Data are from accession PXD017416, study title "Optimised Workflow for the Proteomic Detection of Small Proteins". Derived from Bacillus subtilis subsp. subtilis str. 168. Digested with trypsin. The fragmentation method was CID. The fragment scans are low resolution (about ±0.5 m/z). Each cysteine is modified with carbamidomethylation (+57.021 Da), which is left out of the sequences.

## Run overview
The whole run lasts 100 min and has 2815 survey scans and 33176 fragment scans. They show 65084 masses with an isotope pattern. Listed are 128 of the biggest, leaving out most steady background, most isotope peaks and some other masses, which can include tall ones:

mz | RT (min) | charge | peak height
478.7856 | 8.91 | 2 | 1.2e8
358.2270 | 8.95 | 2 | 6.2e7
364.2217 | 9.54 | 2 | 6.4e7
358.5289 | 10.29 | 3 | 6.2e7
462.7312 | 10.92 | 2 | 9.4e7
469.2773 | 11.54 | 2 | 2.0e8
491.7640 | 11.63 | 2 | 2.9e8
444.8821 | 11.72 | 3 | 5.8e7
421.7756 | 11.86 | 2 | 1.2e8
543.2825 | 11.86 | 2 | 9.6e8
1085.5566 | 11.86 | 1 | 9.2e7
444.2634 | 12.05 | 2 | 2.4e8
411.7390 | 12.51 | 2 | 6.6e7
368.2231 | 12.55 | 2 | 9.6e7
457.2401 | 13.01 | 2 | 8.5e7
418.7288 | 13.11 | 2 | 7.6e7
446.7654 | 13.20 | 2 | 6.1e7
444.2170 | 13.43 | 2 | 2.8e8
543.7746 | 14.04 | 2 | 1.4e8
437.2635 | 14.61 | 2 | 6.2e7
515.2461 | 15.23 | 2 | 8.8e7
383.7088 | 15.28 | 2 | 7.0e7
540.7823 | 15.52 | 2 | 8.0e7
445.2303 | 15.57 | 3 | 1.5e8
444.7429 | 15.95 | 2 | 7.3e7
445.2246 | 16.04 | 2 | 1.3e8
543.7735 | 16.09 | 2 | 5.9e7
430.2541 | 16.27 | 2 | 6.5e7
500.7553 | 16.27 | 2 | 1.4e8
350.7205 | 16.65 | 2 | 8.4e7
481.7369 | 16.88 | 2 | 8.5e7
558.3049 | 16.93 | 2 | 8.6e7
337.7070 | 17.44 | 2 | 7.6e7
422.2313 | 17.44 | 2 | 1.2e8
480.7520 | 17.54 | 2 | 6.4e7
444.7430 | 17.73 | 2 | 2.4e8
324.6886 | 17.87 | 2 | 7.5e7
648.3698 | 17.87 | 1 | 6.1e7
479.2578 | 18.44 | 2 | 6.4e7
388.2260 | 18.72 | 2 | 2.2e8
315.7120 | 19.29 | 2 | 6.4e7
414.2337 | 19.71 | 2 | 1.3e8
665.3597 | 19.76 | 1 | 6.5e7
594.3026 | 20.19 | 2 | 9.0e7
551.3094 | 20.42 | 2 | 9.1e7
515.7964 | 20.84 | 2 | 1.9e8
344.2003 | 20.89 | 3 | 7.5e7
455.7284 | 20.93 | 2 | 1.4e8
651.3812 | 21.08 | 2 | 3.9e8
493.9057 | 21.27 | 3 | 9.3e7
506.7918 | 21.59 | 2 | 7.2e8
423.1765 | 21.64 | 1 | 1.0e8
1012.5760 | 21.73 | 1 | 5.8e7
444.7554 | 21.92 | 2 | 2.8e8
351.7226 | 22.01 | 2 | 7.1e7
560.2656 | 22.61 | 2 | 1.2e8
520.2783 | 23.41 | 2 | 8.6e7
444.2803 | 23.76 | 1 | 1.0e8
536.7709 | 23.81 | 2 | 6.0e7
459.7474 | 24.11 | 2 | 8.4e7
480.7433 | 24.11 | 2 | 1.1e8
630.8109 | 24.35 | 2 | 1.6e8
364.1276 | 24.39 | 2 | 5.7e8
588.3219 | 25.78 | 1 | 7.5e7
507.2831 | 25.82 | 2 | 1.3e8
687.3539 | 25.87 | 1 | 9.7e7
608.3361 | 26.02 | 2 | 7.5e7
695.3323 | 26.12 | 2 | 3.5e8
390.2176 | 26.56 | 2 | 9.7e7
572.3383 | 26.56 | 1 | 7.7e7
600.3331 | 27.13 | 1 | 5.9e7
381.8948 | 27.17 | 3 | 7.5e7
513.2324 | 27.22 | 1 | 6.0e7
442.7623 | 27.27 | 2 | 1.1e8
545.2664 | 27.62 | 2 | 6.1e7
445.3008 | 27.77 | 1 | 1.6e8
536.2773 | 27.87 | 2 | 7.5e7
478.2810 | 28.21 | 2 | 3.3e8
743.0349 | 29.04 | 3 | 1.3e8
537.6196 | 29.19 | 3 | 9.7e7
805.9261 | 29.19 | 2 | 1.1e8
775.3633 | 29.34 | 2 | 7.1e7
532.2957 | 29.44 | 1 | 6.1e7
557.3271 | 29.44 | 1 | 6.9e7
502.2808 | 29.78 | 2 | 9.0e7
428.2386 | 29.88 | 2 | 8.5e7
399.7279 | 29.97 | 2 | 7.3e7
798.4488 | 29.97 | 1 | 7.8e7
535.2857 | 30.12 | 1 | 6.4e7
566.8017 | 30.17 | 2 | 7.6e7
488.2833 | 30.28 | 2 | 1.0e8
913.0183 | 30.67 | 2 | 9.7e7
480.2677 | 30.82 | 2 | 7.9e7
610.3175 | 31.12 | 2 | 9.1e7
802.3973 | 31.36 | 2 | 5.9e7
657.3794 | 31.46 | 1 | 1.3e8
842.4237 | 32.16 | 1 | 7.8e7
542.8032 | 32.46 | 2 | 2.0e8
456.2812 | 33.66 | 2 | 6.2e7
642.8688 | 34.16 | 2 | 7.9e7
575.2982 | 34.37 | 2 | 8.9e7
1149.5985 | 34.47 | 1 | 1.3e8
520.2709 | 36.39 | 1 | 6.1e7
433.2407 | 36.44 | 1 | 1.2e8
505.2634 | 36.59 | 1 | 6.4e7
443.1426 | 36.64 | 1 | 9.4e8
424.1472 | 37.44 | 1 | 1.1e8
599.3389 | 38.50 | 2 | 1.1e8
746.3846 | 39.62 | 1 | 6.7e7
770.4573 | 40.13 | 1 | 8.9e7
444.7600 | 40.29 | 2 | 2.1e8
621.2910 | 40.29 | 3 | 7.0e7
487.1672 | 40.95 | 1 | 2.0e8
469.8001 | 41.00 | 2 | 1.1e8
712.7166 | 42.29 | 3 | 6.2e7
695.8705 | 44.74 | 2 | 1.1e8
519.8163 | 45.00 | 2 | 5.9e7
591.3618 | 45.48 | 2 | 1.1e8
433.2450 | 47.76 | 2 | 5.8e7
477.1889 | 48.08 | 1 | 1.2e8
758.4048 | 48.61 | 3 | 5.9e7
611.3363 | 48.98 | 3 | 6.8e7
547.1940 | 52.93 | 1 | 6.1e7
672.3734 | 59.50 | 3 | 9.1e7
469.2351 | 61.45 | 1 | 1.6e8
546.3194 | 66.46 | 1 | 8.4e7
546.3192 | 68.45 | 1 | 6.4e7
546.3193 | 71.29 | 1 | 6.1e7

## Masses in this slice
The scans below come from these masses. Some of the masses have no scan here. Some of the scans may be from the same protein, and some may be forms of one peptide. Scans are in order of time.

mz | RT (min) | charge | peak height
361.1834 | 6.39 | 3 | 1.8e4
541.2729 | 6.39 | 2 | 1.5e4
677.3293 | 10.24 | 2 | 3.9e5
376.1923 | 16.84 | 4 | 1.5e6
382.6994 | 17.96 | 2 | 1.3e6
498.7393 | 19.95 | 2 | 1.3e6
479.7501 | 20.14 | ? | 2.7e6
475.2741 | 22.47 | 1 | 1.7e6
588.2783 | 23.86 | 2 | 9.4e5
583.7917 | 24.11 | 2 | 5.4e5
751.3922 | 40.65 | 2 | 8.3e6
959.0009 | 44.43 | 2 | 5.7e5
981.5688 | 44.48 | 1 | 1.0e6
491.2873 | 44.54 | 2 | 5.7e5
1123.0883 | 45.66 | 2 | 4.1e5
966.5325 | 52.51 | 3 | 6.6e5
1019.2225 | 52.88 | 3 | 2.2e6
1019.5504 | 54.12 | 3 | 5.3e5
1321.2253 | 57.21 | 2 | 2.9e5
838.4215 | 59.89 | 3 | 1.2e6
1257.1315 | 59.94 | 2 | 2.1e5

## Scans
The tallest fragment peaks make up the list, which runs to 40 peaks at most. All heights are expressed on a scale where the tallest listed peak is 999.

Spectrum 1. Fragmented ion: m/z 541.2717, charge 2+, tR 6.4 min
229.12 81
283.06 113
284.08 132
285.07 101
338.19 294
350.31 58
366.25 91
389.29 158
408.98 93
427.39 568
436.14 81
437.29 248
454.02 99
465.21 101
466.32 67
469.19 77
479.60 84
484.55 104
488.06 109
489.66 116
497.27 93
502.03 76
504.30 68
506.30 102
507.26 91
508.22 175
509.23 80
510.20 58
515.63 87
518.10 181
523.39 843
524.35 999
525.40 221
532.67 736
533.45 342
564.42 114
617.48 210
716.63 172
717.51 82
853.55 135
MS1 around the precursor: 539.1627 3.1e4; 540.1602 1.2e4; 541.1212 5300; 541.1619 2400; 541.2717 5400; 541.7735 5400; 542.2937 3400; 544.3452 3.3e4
Peptide call: NNHVVEGANK, probability 99%
Peak annotations:
m/z 532.67: precursor-H2O++
m/z 427.39: y8++
m/z 338.19: a3
m/z 437.29: a4
m/z 617.48: y6
m/z 518.10: y5
m/z 716.63: y7
m/z 389.29: y4
m/z 853.55: y8
m/z 564.42: b5
m/z 484.55: y9++
m/z 465.21: b4
m/z 366.25: b3
m/z 717.51: y7 iso1
m/z 229.12: b2

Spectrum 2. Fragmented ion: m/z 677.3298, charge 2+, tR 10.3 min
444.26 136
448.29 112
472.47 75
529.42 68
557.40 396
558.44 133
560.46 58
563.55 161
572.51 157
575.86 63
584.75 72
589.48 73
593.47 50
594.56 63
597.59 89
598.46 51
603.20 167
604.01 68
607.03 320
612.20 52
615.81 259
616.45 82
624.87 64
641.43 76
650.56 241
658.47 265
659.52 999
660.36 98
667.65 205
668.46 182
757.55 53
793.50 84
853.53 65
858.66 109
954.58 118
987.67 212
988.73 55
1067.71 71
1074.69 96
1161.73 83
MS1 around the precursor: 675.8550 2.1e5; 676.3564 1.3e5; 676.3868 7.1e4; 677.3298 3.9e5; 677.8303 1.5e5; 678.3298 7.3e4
Peptide call: NATLTKQTESSSS, probability 99%
Peak annotations:
m/z 987.67: b9
m/z 954.58: y9
m/z 858.66: b8
m/z 1074.69: b10
m/z 1161.73: b11
m/z 1067.71: y10
m/z 853.53: y8
m/z 988.73: b9 iso1
m/z 757.55: b7

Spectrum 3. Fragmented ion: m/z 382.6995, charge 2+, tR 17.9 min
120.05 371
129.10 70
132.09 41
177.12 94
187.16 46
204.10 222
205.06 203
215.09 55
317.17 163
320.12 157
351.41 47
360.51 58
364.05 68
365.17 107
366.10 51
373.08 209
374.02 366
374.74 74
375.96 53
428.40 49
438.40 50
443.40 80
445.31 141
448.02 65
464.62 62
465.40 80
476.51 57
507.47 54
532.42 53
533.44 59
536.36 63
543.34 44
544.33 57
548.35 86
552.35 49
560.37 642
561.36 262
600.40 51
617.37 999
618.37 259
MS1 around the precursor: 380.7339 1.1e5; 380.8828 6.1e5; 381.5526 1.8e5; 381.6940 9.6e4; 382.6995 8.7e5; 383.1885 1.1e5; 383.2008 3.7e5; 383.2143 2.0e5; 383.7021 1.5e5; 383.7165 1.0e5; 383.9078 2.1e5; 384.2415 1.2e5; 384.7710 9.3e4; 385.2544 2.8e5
Peptide call: FGDQLGK, probability 99%
Peak annotations:
m/z 617.37: y6
m/z 560.37: y5
m/z 374.02: precursor-H2O++
m/z 204.10: y2
m/z 317.17: y3
m/z 320.12: b3
m/z 445.31: y4
m/z 177.12: a2
m/z 129.10: y1-H2O
m/z 544.33: b5-NH3

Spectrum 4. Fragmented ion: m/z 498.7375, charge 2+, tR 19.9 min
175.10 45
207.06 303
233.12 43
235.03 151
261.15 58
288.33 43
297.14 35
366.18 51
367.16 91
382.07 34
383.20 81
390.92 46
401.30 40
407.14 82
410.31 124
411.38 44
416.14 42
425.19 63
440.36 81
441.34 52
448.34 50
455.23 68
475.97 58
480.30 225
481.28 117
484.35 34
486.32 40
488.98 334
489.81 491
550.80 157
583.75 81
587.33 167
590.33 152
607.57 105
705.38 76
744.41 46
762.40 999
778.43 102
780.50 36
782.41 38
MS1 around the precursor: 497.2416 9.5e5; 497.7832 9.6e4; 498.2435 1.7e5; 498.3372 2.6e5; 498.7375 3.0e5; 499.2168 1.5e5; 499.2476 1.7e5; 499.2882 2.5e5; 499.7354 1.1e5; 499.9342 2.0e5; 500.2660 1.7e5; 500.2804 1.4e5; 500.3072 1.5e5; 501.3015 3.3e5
Peptide call: SFGDSSQLR, probability 99%
Peak annotations:
m/z 762.40: y7
m/z 489.81: precursor-H2O++
m/z 207.06: a2
m/z 590.33: y5
m/z 235.03: b2
m/z 407.14: b4
m/z 705.38: y6
m/z 455.23: y8++
m/z 744.41: y7-H2O
m/z 175.10: y1
m/z 288.33: y2
m/z 416.14: y3
m/z 486.32: y4-NH3

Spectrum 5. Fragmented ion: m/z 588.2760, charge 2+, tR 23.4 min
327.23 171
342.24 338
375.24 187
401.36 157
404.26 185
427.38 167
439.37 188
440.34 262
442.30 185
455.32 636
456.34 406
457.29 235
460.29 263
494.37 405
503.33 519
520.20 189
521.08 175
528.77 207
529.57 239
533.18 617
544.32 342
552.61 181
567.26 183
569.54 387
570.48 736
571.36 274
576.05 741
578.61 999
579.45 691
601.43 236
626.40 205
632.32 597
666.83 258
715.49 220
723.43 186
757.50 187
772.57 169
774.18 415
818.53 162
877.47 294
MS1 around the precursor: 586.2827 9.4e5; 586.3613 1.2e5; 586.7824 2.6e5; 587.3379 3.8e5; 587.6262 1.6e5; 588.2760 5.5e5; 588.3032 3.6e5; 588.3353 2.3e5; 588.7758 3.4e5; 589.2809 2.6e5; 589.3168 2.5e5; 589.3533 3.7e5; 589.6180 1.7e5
Peptide call: GIQNMVENDR, probability 99%
Peak annotations:
m/z 533.18: y4
m/z 632.32: y5
m/z 503.33: y8++
m/z 544.32: b5
m/z 877.47: y7
m/z 626.40: b6-NH3
m/z 439.37: y7++
m/z 404.26: y3
m/z 772.57: b7

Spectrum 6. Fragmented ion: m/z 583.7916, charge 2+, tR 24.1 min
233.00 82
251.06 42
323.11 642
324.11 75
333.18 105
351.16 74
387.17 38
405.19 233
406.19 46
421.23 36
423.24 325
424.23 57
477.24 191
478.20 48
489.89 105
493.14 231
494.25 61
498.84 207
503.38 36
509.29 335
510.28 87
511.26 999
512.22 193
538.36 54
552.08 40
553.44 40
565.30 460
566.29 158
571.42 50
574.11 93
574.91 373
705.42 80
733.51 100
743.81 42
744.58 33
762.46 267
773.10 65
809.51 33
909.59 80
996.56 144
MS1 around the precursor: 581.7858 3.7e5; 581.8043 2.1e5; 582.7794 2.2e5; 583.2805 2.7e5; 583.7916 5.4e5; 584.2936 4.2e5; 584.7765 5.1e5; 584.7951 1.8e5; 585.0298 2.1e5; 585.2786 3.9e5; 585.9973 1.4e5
Compared with scan 4, this peptide measures about 170.11 Da heavier. The peaks in common include that scan's y6 and y7. Shifted by that mass: that scan's b2 to 405.19 (b4 here).
Peptide call: VASFGDSSQLR, probability 99%
Peak annotations:
m/z 574.91: precursor-H2O++
m/z 762.46: y7
m/z 405.19: b4
m/z 498.84: y9++
m/z 996.56: y9
m/z 489.89: y9-H2O++
m/z 733.51: b8-H2O
m/z 705.42: y6
m/z 909.59: y8
m/z 406.19: b4 iso1
m/z 387.17: b4-H2O
m/z 503.38: y4

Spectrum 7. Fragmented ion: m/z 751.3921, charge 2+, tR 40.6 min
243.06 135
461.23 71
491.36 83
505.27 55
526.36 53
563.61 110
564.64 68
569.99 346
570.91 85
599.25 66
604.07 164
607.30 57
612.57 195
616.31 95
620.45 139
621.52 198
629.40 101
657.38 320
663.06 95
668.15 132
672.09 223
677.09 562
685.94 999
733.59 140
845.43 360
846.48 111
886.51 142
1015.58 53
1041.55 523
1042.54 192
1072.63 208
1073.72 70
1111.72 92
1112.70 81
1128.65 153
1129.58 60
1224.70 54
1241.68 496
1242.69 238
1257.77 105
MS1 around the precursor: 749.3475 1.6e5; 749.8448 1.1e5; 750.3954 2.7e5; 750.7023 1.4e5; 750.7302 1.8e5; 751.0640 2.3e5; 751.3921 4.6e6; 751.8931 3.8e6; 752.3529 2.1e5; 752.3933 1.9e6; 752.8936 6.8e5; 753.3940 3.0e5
Peptide call: LMNAGEKTPVSLEL, probability 99%
Peak annotations:
m/z 685.94: b13++ or y13-H2O++
m/z 1041.55: b10
m/z 1241.68: b12
m/z 845.43: b8
m/z 657.38: y6
m/z 1242.69: b12 iso1
m/z 1072.63: y10
m/z 621.52: b12++
m/z 1042.54: b10 iso1
m/z 1128.65: b11
m/z 886.51: y8
m/z 620.45: y12-H2O++
m/z 243.06: y2-H2O
m/z 846.48: b8 iso1
m/z 1257.77: y12
m/z 629.40: y12++
m/z 616.31: b6
m/z 461.23: y4
m/z 1073.72: y10 iso1
m/z 599.25: b6-NH3
m/z 1129.58: b11 iso1
m/z 1224.70: b12-NH3
m/z 1015.58: y9

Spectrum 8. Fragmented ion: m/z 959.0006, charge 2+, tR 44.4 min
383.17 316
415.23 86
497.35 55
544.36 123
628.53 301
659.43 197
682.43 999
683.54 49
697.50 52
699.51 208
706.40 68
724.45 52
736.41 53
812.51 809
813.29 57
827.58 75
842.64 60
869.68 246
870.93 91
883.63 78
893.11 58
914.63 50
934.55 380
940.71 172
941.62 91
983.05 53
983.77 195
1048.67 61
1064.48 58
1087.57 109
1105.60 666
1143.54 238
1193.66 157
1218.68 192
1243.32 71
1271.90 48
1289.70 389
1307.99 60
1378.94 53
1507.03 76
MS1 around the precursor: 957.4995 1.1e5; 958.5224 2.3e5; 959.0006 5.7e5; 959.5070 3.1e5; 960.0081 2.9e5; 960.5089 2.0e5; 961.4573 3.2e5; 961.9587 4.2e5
Peptide call: TGEKVIAIGNPLGQQFSGT, probability 99%
Peak annotations:
m/z 682.43: b7-NH3
m/z 812.51: b8
m/z 1105.60: y11
m/z 1289.70: y13
m/z 934.55: y9
m/z 628.53: b6
m/z 869.68: b9
m/z 699.51: b7
m/z 983.77: b10
m/z 1218.68: y12
m/z 1193.66: b12
m/z 1087.57: y11-H2O
m/z 870.93: b17++ or y17-H2O++
m/z 1507.03: b15
m/z 827.58: b16++
m/z 706.40: y7-H2O
m/z 1048.67: y10
m/z 497.35: b5-H2O
m/z 1378.94: b14
m/z 724.45: y7
m/z 683.54: b7-NH3 iso1
m/z 1271.90: y13-H2O

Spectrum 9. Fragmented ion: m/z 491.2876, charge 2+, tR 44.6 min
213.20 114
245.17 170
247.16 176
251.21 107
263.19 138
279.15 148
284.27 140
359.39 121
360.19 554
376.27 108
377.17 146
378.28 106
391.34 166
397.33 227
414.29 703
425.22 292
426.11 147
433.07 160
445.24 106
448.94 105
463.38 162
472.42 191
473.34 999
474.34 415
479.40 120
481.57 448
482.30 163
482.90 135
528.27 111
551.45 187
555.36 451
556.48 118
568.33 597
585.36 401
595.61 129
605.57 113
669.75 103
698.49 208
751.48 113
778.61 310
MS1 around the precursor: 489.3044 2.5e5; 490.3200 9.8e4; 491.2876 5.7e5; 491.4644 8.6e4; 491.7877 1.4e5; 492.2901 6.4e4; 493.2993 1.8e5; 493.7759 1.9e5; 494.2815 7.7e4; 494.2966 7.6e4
Peptide call: VIAIGNPLGQ, probability 99%
Peak annotations:
m/z 414.29: y4
m/z 568.33: b6
m/z 585.36: y6
m/z 778.61: b8
m/z 397.33: b4
m/z 698.49: y7
m/z 551.45: b6-NH3
m/z 482.30: precursor-H2O++
m/z 284.27: b3
m/z 213.20: b2
m/z 528.27: y5

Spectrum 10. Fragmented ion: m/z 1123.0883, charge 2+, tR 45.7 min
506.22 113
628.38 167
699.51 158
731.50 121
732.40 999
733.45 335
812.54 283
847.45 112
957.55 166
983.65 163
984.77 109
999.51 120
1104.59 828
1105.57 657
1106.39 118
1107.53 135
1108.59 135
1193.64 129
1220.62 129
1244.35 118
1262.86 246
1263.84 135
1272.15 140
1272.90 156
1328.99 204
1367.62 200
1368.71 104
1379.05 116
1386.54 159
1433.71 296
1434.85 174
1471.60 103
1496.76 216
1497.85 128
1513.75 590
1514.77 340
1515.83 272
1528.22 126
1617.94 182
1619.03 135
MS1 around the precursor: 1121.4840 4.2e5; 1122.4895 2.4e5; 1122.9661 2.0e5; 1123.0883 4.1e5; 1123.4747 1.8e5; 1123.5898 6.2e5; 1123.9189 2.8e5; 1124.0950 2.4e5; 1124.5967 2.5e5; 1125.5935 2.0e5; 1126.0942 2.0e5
Against scan 8, the neutral mass is about 328.18 Da heavier. Shared peaks include that scan's b6, b7, b8, b10 and b12. Moved by the same mass: that scan's y9 to 1262.86 (y12 here), y11 to 1433.71 (y14 here), y13 to 1617.94 (y16 here).
Peptide call: TGEKVIAIGNPLGQQFSGTVTQ, probability 90%
Peak annotations:
m/z 1433.71: y14
m/z 812.54: b8
m/z 1262.86: y12
m/z 1617.94: y16
m/z 1434.85: y14 iso1
m/z 628.38: b6
m/z 983.65: b10
m/z 699.51: b7
m/z 1619.03: y16 iso1
m/z 1263.84: y12 iso1
m/z 1193.64: b12
m/z 984.77: b10 iso1

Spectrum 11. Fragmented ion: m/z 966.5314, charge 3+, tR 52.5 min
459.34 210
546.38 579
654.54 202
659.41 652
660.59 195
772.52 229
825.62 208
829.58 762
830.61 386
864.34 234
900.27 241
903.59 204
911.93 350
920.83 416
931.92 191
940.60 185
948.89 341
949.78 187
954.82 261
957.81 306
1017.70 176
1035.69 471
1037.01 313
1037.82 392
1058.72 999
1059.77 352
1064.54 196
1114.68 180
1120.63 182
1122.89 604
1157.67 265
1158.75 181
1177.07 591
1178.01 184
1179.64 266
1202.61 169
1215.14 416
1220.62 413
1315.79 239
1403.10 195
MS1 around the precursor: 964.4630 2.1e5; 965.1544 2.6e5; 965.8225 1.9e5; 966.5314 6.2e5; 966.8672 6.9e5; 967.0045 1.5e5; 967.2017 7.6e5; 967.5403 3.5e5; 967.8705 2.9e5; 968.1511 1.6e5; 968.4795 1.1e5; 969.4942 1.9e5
Peptide call: EKVIAIGNPLGQQFSGTVTQGIISGLNR, probability 99%
Peak annotations:
m/z 1058.72: y10
m/z 829.58: y8
m/z 659.41: y6
m/z 1122.89: y22++
m/z 1177.07: b23++
m/z 546.38: y5
m/z 1035.69: b10
m/z 920.83: b18++
m/z 1215.14: y24++
m/z 1220.62: b24++ or b12
m/z 830.61: y8 iso1
m/z 1059.77: y10 iso1
m/z 1037.01: y20++
m/z 957.81: y9
m/z 1157.67: y11
m/z 1315.79: y13
m/z 772.52: y7
m/z 459.34: y4
m/z 825.62: b8
m/z 903.59: y17++
m/z 654.54: b6
m/z 660.59: y6 iso1
m/z 931.92: y18++
m/z 940.60: y9-NH3
m/z 1158.75: y11 iso1
m/z 1017.70: b10-H2O

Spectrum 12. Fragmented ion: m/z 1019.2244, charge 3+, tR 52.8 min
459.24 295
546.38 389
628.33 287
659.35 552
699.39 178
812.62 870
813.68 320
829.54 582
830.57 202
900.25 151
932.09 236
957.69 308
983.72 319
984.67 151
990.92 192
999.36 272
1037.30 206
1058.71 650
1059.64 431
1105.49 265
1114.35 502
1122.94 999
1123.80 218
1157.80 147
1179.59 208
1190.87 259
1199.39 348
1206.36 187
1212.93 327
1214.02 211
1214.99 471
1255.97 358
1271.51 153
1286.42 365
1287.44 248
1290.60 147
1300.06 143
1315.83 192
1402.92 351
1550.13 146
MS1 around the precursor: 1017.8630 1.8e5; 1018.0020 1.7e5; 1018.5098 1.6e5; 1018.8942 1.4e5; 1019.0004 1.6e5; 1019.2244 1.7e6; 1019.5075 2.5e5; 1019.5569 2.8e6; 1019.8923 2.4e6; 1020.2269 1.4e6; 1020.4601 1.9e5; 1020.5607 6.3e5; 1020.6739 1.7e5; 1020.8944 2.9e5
Compared with scan 11, this peptide measures about 158.08 Da heavier. Recurring here: scan 11's y9, y10, y11, y13, y18++, y20++, y22++ and y24++. Moved by the same mass, divided by the ion's charge: scan 11's b6 to 812.62 (b8 here), b8 to 983.72 (b10 here), b23++ to 1255.97 (b25++ here).
Peptide call: TGEKVIAIGNPLGQQFSGTVTQGIISGLNR, probability 99%
Peak annotations:
m/z 1122.94: y22++
m/z 812.62: b8
m/z 1058.71: y10
m/z 829.54: y8
m/z 659.35: y6
m/z 1114.35: b22++
m/z 1214.99: y24++
m/z 1059.64: y10 iso1
m/z 546.38: y5
m/z 1255.97: b25++
m/z 1402.92: y14
m/z 1199.39: b24++
m/z 813.68: b8 iso1
m/z 983.72: b10
m/z 957.69: y9
m/z 459.24: y4
m/z 628.33: b6
m/z 932.09: y18++
m/z 1179.59: y23++
m/z 1037.30: y20++
m/z 830.57: y8 iso1
m/z 1315.83: y13
m/z 699.39: b7
m/z 1271.51: y25++
m/z 984.67: b10 iso1
m/z 1157.80: y11
m/z 1550.13: y15

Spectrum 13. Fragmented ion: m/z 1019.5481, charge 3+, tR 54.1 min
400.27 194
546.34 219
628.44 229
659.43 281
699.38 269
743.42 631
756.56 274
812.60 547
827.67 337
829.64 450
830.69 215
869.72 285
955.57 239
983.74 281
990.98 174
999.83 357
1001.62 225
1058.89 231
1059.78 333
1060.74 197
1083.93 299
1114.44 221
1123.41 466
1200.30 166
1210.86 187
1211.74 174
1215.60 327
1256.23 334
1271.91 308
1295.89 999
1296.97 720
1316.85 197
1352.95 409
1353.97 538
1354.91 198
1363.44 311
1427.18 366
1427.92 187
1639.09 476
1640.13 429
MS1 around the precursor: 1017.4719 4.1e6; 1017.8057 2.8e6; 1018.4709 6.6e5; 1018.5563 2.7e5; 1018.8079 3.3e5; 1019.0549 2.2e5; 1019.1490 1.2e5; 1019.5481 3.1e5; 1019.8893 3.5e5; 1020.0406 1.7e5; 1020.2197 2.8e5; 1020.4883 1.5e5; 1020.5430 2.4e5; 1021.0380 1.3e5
Against scan 12, the neutral mass is about 0.97 Da heavier. The peaks in common include scan 12's b8, b10, b25++, y5, y6, y8, y22++ and y25++.
Peptide call: TGEKVIAIGNPLGQQFSGTVTQ[Deamidated]GIISGLNR, probability 55% / TGEKVIAIGNPLGQQ[Deamidated]FSGTVTQGIISGLNR, probability 10% / TGEKVIAIGNPLGQ[Deamidated]QFSGTVTQGIISGLNR, probability 10% / something else, probability 25%
Peak annotations (top candidate):
m/z 812.60: b8
m/z 1123.41: y22++
m/z 829.64: y8
m/z 999.83: b20++
m/z 827.67: b16++
m/z 1256.23: b25++
m/z 1059.78: y10
m/z 1215.60: y24++
m/z 1271.91: y25++
m/z 869.72: b9
m/z 983.74: b10
m/z 659.43: y6
m/z 699.38: b7
m/z 628.44: b6
m/z 1114.44: y22-H2O++ or b22++
m/z 546.34: y5
m/z 830.69: y8 iso1
m/z 1316.85: y13
m/z 1060.74: y10 iso1

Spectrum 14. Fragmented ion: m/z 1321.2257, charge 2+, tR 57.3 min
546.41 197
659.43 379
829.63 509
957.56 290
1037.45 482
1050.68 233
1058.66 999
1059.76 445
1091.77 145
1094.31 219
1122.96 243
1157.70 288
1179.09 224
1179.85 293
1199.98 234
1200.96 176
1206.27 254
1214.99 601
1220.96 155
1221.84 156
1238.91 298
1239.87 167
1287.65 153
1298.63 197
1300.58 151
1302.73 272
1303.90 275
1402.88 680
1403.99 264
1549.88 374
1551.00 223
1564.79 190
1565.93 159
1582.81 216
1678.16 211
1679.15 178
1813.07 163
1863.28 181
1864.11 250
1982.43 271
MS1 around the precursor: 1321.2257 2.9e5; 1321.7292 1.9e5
Peptide call: VIAIGNPLGQQFSGTVTQGIISGLNR selected as M+1, probability 90%
Peak annotations:
m/z 1058.66: y10
m/z 1402.88: y14
m/z 1214.99: y24++
m/z 829.63: y8
m/z 1037.45: y20++
m/z 1059.76: y10 iso1
m/z 659.43: y6
m/z 1549.88: y15
m/z 1238.91: b12
m/z 957.56: y9
m/z 1157.70: y11
m/z 1403.99: y14 iso1
m/z 1122.96: y22++
m/z 1179.09: y23++
m/z 1551.00: y15 iso1
m/z 1094.31: y21++
m/z 1582.81: b16
m/z 1678.16: y16
m/z 546.41: y5
m/z 1298.63: y13-NH3
m/z 1564.79: b16-H2O
m/z 1679.15: y16 iso1
m/z 1239.87: b12 iso1
m/z 1221.84: b12-NH3
m/z 1091.77: b11

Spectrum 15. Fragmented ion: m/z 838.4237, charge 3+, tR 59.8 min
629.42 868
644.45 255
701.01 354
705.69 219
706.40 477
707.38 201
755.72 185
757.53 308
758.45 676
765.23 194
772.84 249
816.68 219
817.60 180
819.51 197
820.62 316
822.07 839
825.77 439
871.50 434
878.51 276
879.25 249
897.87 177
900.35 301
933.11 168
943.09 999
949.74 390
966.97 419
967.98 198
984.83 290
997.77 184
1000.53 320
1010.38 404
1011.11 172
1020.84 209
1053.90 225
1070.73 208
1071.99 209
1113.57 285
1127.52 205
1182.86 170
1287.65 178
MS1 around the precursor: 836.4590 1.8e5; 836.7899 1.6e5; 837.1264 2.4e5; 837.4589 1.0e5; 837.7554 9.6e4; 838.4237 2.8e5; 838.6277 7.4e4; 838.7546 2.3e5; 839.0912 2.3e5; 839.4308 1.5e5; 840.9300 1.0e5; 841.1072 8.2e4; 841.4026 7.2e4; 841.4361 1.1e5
Peptide call: WFDGKDDPNLVILEIEPEDIR, probability 90%
Peak annotations:
m/z 943.09: b16++
m/z 629.42: y5
m/z 822.07: b14++
m/z 758.45: y6
m/z 825.77: y14++
m/z 871.50: y7
m/z 701.01: b12++
m/z 1000.53: y8
m/z 757.53: b13++
m/z 1113.57: y9 or b19++
m/z 878.51: b15++
m/z 644.45: b11++
m/z 816.68: y14-H2O++
m/z 1287.65: b11

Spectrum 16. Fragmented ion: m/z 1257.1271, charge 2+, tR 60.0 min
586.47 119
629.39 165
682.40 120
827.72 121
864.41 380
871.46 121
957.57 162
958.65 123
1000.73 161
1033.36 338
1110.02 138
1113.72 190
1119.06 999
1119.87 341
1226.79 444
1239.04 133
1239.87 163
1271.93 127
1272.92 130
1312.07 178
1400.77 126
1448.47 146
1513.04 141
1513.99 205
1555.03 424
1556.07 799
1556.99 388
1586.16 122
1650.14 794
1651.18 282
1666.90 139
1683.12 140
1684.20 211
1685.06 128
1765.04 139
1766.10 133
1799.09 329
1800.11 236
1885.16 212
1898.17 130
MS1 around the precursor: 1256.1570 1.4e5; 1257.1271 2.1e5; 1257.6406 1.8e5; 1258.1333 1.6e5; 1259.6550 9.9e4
The same neutral mass as scan 15, at another charge and at about the same time. The peaks in common include that scan's y5, y7 and y8.
Peptide call: WFDGKDDPNLVILEIEPEDIR, probability 90%
Peak annotations:
m/z 1650.14: y14
m/z 1226.79: y10
m/z 864.41: b7
m/z 1033.36: y18++
m/z 1651.18: y14 iso1
m/z 1885.16: b16
m/z 1513.99: b13
m/z 1113.72: y9
m/z 629.39: y5
m/z 1000.73: y8
m/z 1765.04: y15
m/z 1766.10: y15 iso1
m/z 1400.77: b12
m/z 871.46: y7

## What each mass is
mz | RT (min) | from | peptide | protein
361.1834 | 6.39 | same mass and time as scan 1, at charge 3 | NNHVVEGANK | htrB
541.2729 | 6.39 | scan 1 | NNHVVEGANK | htrB
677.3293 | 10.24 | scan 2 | NATLTKQTESSSS | htrB
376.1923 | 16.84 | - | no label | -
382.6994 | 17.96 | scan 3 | FGDQLGK | htrB
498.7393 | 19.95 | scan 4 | SFGDSSQLR | htrB
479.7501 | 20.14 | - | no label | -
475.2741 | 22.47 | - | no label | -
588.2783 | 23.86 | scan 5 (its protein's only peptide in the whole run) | GIQNMVENDR | csoR (rests on one peptide)
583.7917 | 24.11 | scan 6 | VASFGDSSQLR | htrB
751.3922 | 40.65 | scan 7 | LMNAGEKTPVSLEL | ydaG
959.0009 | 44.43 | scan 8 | TGEKVIAIGNPLGQQFSGT | htrB
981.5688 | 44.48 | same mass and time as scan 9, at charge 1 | VIAIGNPLGQ | htrB
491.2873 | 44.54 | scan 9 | VIAIGNPLGQ | htrB
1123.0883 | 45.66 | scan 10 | TGEKVIAIGNPLGQQFSGTVTQ | htrB
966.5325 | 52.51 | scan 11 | EKVIAIGNPLGQQFSGTVTQGIISGLNR | htrB
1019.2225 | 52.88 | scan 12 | TGEKVIAIGNPLGQQFSGTVTQGIISGLNR | htrB
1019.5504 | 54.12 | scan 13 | TGEKVIAIGNPLGQQFSGTVTQ[Deamidated]GIISGLNR (uncertain) | htrB, if the peptide is right
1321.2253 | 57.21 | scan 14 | VIAIGNPLGQQFSGTVTQGIISGLNR selected as M+1 | htrB
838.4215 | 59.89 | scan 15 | WFDGKDDPNLVILEIEPEDIR | ydaG
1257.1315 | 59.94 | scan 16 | WFDGKDDPNLVILEIEPEDIR | ydaG

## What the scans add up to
- Scans 1, 2, 3, 4, 6, 8, 9, 10, 11, 12 and 14: 11 peptides of Serine protease Do-like HtrB (htrB, Q9R9I1). These scans cover residues 185-194, 231-271, 374-380 and 446-458 of its 458 residues. Scan 13 may belong here too.
- Scans 7, 15 and 16: 2 peptides of General stress protein 26 (ydaG, P80238). These scans cover residues 106-140 of its 140 residues.